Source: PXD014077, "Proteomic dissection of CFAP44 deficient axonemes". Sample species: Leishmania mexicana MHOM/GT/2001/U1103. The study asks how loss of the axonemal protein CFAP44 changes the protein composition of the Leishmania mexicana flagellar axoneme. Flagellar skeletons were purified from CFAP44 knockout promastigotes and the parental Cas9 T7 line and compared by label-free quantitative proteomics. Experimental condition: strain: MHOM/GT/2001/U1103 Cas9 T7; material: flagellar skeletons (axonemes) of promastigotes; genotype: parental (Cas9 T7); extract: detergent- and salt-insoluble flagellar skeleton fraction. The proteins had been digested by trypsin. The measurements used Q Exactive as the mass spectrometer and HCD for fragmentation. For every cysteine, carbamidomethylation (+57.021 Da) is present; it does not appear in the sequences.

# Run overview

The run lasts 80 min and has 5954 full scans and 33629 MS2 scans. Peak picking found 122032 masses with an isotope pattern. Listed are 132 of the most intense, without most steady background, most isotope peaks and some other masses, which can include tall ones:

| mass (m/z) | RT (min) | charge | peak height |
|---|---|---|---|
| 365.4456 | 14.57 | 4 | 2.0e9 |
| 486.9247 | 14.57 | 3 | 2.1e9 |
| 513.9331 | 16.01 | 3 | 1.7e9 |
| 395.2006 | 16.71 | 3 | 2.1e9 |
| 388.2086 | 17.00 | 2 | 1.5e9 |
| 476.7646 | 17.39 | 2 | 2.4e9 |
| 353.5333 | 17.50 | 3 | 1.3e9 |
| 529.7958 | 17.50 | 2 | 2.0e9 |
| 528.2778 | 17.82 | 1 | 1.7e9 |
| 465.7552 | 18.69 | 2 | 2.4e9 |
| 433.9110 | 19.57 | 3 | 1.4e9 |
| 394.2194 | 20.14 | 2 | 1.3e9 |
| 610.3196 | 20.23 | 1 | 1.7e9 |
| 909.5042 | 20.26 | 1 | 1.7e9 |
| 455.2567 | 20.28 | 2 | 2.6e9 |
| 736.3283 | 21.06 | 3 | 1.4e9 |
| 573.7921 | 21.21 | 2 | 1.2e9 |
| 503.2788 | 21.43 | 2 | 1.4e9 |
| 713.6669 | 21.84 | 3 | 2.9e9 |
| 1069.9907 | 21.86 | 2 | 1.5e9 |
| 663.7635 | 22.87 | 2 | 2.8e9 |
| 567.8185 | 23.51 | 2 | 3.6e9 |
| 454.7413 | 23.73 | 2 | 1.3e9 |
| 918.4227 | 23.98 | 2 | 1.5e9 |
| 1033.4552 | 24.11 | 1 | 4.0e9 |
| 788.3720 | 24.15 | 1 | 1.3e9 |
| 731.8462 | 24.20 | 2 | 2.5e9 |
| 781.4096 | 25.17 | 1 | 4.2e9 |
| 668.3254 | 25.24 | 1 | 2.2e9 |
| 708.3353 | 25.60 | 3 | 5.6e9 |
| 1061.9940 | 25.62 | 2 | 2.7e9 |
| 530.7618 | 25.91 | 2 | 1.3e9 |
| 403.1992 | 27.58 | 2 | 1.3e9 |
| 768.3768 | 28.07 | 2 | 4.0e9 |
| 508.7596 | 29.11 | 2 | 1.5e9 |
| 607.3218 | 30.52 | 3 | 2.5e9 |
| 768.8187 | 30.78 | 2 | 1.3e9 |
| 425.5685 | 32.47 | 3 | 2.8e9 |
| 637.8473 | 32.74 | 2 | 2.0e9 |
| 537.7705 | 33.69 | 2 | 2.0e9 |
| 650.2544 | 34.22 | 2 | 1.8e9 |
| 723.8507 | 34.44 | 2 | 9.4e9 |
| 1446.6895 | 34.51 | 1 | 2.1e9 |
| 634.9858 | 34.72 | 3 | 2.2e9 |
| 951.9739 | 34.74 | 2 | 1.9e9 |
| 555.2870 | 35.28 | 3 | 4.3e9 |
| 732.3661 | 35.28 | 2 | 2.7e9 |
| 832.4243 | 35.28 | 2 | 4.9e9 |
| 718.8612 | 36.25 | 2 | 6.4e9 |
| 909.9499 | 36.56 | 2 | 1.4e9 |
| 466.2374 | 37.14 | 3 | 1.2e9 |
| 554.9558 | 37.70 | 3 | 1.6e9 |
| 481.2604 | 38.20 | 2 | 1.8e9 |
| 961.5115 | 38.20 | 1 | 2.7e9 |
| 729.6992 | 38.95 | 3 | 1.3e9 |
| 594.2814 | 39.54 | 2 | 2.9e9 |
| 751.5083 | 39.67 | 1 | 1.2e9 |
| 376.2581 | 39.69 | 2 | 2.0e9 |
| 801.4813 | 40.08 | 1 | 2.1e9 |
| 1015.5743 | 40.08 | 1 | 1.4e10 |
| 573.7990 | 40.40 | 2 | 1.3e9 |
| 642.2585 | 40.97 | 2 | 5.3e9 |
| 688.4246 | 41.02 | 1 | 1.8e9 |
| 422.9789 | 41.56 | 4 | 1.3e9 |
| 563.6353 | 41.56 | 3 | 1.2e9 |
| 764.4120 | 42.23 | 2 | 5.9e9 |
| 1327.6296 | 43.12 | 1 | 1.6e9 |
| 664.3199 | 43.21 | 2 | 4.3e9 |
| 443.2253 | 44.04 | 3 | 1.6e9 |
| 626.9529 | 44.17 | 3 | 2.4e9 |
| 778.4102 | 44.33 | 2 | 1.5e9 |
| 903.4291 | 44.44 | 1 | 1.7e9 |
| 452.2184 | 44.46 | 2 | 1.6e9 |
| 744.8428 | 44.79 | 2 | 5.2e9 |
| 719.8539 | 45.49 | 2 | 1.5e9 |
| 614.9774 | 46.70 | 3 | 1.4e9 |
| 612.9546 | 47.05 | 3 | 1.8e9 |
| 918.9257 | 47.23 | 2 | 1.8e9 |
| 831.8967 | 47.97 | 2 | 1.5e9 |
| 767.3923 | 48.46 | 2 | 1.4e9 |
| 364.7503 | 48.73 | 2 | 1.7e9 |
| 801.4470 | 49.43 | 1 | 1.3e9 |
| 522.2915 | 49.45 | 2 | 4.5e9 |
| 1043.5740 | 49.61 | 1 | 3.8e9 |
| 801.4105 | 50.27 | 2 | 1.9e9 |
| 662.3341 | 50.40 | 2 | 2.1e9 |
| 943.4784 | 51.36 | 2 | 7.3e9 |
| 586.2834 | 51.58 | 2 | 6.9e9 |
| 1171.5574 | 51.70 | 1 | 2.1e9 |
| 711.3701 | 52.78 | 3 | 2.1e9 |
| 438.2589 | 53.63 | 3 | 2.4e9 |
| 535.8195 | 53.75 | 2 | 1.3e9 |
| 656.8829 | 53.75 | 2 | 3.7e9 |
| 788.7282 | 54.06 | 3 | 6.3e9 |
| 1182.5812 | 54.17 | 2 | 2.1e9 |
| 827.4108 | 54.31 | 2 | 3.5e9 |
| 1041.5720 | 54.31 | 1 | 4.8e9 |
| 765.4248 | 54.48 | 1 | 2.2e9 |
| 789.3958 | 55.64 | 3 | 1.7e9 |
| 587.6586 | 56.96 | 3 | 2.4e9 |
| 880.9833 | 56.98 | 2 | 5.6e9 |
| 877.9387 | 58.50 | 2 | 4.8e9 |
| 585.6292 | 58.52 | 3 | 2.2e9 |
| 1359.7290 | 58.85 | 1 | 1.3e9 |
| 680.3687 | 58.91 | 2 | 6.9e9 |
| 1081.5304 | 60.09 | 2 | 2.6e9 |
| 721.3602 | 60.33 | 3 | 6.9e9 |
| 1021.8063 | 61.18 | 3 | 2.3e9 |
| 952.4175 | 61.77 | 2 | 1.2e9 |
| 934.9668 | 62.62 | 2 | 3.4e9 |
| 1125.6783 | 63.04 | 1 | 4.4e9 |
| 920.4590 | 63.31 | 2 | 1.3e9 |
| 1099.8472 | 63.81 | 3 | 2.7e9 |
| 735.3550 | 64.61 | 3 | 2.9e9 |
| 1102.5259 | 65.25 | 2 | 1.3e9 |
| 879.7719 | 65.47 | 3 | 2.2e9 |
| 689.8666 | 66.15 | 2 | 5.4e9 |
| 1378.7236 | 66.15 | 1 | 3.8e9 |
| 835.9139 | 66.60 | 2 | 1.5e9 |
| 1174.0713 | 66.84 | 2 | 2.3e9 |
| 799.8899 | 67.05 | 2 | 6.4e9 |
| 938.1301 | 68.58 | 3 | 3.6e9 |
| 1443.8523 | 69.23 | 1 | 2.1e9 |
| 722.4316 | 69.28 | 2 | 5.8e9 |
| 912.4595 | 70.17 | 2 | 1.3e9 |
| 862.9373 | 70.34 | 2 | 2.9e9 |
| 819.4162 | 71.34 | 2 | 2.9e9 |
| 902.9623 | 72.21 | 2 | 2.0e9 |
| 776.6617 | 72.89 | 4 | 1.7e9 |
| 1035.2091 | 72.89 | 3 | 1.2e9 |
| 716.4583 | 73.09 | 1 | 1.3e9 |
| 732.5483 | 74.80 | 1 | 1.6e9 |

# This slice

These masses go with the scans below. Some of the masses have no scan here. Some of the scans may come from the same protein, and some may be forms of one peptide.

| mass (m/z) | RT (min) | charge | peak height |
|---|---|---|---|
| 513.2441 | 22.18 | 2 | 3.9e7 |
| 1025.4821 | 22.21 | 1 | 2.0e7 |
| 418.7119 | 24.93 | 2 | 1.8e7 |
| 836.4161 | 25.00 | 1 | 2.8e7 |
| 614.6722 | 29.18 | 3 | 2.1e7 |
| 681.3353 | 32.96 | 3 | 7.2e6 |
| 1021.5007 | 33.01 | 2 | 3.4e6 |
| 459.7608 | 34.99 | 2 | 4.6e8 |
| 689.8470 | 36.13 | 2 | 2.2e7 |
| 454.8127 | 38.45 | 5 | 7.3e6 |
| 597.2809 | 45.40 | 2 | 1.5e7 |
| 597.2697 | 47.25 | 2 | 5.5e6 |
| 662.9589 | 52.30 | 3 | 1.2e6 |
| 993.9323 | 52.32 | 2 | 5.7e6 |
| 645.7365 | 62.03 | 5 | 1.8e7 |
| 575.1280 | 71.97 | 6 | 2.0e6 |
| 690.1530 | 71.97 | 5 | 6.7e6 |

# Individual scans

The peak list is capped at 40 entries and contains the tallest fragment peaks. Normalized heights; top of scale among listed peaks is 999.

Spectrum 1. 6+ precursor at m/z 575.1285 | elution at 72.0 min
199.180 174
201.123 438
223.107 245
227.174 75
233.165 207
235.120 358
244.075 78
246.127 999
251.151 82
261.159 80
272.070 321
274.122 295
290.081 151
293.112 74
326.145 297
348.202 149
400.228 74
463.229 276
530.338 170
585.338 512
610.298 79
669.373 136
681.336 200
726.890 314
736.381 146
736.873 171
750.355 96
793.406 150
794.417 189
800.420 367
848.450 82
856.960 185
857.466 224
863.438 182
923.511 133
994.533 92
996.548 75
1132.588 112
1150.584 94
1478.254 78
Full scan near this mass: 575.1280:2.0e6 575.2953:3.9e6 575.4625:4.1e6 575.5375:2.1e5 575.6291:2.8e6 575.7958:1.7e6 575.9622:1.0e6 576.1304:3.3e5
Top hit: TVLPHIDFASSYECLLFDADRLNTHLNRK, high
What each peak is:
201.12,b2
348.20,internal LPH
400.23,y3-NH3
463.23,internal PHID
530.34,y4
610.30,internal PHIDF
669.37,y11²⁺
681.34,internal PHIDFA
726.89,y12²⁺
800.42,y13²⁺
848.45,y14-NH3²⁺
856.96,y14²⁺
857.47,y14²⁺ 13C
923.51,b8
994.53,b9
1150.58,b11-H2O

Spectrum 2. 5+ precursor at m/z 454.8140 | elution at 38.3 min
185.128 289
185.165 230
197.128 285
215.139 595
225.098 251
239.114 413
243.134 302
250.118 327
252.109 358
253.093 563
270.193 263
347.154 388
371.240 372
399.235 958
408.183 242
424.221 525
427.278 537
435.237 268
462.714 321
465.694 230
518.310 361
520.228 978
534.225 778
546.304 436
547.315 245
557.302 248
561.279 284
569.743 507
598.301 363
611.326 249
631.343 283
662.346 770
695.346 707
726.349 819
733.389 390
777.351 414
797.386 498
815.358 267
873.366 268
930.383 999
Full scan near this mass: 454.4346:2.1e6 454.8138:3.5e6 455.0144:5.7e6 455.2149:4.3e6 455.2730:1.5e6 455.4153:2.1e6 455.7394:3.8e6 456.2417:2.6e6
Top hit: DHDRWYGHALELDTHNYK, high
What each peak is:
225.10,a2
253.09,b2
424.22,y3
465.69,b7²⁺
534.23,b8²⁺
561.28,y4
569.74,b9²⁺
777.35,y6
873.37,b6
930.38,b7

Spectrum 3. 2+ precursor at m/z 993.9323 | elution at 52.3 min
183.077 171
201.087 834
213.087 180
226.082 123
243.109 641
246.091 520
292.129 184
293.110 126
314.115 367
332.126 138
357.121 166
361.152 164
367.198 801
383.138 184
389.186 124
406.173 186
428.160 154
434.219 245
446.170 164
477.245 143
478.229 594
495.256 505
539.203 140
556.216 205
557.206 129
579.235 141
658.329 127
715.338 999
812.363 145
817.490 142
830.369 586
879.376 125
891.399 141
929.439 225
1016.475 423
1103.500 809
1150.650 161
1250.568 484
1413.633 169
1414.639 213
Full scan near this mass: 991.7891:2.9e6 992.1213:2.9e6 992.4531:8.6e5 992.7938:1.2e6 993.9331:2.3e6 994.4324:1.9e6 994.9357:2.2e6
Top hit: EAMNQYFSSVDGYQGYK, very high
What each peak is:
183.08,b2-H2O
201.09,b2
243.11,internal NQ
246.09,internal MN
292.13,internal QY
314.12,b3-H2O
332.13,b3
367.20,y3
406.17,internal NQY
428.16,b4-H2O
446.17,b4
477.25,y4-H2O
478.23,y4-NH3
495.26,y4
556.22,b5-H2O
557.21,b5-NH3
715.34,y6
812.36,y7-H2O
830.37,y7
929.44,y8
1016.48,y9
1103.50,y10
1250.57,y11
1413.63,y12
1414.64,y12 13C

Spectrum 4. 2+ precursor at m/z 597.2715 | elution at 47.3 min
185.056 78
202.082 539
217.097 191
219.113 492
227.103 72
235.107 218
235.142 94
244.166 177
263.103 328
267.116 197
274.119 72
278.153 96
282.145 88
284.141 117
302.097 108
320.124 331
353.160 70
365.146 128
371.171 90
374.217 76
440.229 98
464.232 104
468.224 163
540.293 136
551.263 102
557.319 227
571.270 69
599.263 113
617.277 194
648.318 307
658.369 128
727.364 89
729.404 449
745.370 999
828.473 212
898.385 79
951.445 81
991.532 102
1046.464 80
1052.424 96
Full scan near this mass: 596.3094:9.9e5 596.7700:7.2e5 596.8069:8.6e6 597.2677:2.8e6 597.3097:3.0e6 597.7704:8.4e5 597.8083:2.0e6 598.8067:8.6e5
Top hit: FN(+0.98)GEPPSWMK, very high
What each peak is:
235.11,a2
263.10,b2
278.15,y2
282.15,internal PPS
302.10,internal N(+0.98)GE
320.12,b3
353.16,internal PSW-H2O
371.17,internal PSW
464.23,y3
468.22,internal PPSW
551.26,y4
599.26,internal PPSWM
648.32,y5
727.36,y6-H2O
745.37,y6
1046.46,y9

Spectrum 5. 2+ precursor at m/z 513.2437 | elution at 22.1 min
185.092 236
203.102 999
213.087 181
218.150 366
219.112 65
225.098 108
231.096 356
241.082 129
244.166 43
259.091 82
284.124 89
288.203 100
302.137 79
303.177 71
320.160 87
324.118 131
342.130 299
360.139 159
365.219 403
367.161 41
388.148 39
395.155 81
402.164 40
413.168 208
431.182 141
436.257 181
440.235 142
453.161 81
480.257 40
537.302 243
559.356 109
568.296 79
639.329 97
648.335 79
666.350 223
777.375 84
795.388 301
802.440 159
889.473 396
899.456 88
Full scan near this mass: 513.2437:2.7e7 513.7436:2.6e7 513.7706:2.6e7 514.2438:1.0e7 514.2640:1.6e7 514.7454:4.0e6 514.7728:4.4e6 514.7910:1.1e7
Top hit: TEEETAFAK, very high
What each peak is:
203.10,a2
213.09,b2-H2O
218.15,y2
219.11,internal AF
231.10,b2
241.08,internal EE-H2O
259.09,internal EE
284.12,internal ETA-H2O
302.14,internal ETA
320.16,internal TAF
342.13,b3-H2O
360.14,b3
365.22,y3
436.26,y4
537.30,y5
648.34,y6-H2O
666.35,y6
777.38,y7-H2O
795.39,y7

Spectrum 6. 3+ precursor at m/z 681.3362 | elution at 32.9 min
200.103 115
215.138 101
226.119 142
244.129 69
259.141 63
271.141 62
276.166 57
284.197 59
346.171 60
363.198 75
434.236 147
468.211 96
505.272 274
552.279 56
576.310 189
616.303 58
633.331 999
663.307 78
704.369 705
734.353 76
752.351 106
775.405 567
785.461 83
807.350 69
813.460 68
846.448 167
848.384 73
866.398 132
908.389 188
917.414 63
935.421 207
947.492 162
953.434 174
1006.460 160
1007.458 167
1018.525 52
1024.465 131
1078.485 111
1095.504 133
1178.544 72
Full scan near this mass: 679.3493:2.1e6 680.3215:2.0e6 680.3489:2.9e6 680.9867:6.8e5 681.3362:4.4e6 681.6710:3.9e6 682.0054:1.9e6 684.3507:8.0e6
Top hit: ELTAHEANSAATAAAGAAASTR, very high
What each peak is:
200.10,internal AAG
215.14,a2
226.12,internal AAT-H2O
244.13,internal AAT
259.14,y2-NH3
271.14,internal AAAG
276.17,y2
346.17,y3-NH3
363.20,y3
434.24,y4
468.21,b9-H2O²⁺
505.27,y5
552.28,b5
576.31,y6
616.30,y7-NH3
633.33,y7
663.31,b6-H2O
704.37,y8
734.35,b7-H2O
752.35,b7
775.41,y9
846.45,y10
848.38,b8-H2O
866.40,b8
935.42,b9-H2O
947.49,y11
953.43,b9
1006.46,b10-H2O
1007.46,b10-H2O 13C
1018.53,y12
1024.47,b10
1078.49,b11-NH3
1095.50,b11
1178.54,b12-H2O

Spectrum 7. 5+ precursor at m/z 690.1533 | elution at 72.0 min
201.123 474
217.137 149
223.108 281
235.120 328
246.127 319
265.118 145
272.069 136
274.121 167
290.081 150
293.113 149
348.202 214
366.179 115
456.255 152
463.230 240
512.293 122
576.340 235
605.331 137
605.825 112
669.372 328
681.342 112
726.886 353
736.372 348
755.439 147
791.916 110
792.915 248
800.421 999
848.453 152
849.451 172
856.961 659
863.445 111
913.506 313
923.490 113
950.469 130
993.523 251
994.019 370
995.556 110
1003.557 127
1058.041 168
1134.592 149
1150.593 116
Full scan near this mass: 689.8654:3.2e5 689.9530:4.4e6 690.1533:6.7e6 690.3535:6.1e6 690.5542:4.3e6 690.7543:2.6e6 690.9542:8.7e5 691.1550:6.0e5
Top hit: TVLPHIDFASSYECLLFDADRLNTHLNRK picked at isotope +1, high
What each peak is:
201.12,b2
235.12,internal PH
246.13,internal CL-CO
265.12,internal YE-CO
272.07,internal EC-H2O
274.12,internal CL
290.08,internal EC
293.11,internal YE
348.20,internal LPH
366.18,internal HID
456.26,internal ADRL
463.23,internal PHID
576.34,y9²⁺
669.37,y11²⁺
726.89,y12²⁺
800.42,y13²⁺
848.45,y14-NH3²⁺
856.96,y14²⁺
913.51,y15²⁺
923.49,b8
993.52,y16²⁺
994.02,y16²⁺ 13C
1058.04,y17²⁺
1150.59,b11-H2O

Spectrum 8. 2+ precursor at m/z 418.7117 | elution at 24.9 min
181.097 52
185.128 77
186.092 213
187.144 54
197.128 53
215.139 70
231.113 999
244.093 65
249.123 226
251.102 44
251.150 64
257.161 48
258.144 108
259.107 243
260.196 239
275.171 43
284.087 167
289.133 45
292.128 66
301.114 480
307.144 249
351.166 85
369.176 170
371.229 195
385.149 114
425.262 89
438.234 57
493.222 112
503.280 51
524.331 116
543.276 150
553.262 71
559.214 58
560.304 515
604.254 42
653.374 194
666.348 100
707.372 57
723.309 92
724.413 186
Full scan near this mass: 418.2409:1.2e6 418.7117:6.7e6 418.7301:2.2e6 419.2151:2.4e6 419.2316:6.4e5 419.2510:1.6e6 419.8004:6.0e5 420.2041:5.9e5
Top hit: EFGNEIK, very high
What each peak is:
249.12,a2
259.11,b2-H2O
260.20,y2
301.11,internal GNE
371.23,y3-H2O
503.28,y4
543.28,y5-NH3
559.21,b5-H2O
560.30,y5
707.37,y6

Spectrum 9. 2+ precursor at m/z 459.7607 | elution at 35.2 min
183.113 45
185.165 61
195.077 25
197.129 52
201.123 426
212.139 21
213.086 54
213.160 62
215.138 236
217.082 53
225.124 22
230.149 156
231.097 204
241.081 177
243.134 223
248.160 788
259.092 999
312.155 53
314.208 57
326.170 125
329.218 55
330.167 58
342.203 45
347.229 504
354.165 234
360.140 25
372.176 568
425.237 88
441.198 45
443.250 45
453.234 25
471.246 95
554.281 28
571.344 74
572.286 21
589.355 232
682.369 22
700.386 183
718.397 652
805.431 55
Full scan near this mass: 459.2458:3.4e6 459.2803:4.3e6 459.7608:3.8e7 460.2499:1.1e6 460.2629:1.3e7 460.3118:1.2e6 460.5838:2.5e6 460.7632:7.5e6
Top hit: SLEEIVTK, moderate
What each peak is:
183.11,b2-H2O
185.17,internal IV-CO
201.12,b2
213.16,internal IV
215.14,internal LE-CO
225.12,internal LE-H2O
230.15,y2-H2O
231.10,internal EE-CO
241.08,internal EE-H2O
243.13,internal LE
248.16,y2
259.09,internal EE
312.16,b3-H2O
314.21,internal IVT
329.22,y3-H2O
330.17,b3
342.20,internal EIV
347.23,y3
354.17,internal LEE-H2O
372.18,internal LEE
441.20,b4-H2O
443.25,internal EIVT
471.25,internal EEIV
554.28,b5-H2O
571.34,y5-H2O
572.29,b5
589.36,y5
700.39,y6-H2O
718.40,y6

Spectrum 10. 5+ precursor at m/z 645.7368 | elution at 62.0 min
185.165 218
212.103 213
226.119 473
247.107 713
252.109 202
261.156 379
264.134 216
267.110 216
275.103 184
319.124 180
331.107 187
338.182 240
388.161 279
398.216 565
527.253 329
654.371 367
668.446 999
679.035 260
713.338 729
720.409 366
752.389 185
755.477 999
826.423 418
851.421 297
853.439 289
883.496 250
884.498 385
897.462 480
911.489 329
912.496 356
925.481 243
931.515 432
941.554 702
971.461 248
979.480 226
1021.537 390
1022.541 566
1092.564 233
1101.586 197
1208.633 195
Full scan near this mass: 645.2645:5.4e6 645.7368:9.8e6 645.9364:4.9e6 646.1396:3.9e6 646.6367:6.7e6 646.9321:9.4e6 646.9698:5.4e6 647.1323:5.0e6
Top hit: QYNPQLTFKPNVRPGVPNFEALWEHNK picked at isotope +1, low
What each peak is:
261.16,y2
264.13,y4²⁺
275.10,b2-NH3
388.16,b3-H2O
398.22,y3
527.25,y4
713.34,y5
826.42,y6
897.46,y7
911.49,b16-H2O²⁺

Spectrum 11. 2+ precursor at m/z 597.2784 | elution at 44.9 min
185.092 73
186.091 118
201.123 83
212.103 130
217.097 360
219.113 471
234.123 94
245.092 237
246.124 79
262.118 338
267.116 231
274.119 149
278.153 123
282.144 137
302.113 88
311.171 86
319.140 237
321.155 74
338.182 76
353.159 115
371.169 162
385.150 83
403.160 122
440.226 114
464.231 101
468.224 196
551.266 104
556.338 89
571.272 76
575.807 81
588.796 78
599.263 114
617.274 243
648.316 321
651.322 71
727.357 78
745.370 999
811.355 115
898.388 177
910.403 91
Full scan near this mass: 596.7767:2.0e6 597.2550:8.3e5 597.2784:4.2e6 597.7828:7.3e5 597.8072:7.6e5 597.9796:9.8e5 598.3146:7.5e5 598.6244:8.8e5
Top hit: FNGEPPSWMK picked at isotope +1, very high
What each peak is:
185.09,internal PS
234.12,a2
245.09,b2-NH3
246.12,internal SW-CO
262.12,b2
274.12,internal SW
278.15,y2
282.14,internal PPS
302.11,b3-NH3
319.14,b3
353.16,internal PSW-H2O
371.17,internal PSW
464.23,y3
468.22,internal PPSW
551.27,y4
599.26,internal PPSWM
648.32,y5
727.36,y6-H2O
745.37,y6

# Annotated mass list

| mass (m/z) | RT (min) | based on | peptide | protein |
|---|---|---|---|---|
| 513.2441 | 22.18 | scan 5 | TEEETAFAK | Cytochrome c oxidase subunit IV (E9ANZ4) |
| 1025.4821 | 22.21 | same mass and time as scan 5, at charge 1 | TEEETAFAK | Cytochrome c oxidase subunit IV (E9ANZ4) |
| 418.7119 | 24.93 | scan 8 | EFGNEIK | Cytochrome c oxidase subunit IV (E9ANZ4) |
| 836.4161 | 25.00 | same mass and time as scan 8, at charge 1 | EFGNEIK | Cytochrome c oxidase subunit IV (E9ANZ4) |
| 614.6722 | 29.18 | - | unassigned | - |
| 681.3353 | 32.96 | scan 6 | ELTAHEANSAATAAAGAAASTR | Uncharacterized protein (E9B3C6) |
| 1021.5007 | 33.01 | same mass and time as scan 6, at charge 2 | ELTAHEANSAATAAAGAAASTR | Uncharacterized protein (E9B3C6) |
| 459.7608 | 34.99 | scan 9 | SLEEIVTK (uncertain) | I/6 autoantigen-like protein (E9AVX8), if the peptide is right |
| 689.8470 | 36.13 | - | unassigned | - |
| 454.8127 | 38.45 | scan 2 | DHDRWYGHALELDTHNYK | Cytochrome c oxidase subunit IV (E9ANZ4) |
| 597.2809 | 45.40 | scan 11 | FNGEPPSWMK picked at isotope +1 | Cytochrome c oxidase subunit IV (E9ANZ4) |
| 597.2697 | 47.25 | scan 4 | FN(+0.98)GEPPSWMK | Cytochrome c oxidase subunit IV (E9ANZ4) |
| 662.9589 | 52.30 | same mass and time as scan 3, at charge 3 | EAMNQYFSSVDGYQGYK | Uncharacterized protein (E9B3C6) |
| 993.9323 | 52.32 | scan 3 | EAMNQYFSSVDGYQGYK | Uncharacterized protein (E9B3C6) |
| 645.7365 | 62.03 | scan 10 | QYNPQLTFKPNVRPGVPNFEALWEHNK picked at isotope +1 (uncertain) | Uncharacterized protein (E9B3C6), if the peptide is right |
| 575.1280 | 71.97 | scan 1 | TVLPHIDFASSYECLLFDADRLNTHLNRK | Cytochrome c oxidase subunit IV (E9ANZ4) |
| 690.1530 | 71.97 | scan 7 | TVLPHIDFASSYECLLFDADRLNTHLNRK picked at isotope +1 | Cytochrome c oxidase subunit IV (E9ANZ4) |

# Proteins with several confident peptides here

- Scans 1, 2, 4, 5, 7, 8 and 11: 5 peptides of Cytochrome c oxidase subunit IV (LMXM_12_0670, E9ANZ4). These scans cover residues 28-55 and 60-104 of its 339 residues.
- Scans 3 and 6: 2 peptides of Uncharacterized protein (LMXM_31_3430, E9B3C6). These scans cover residues 56-77 and 137-153 of its 810 residues. Scan 10 may belong here too.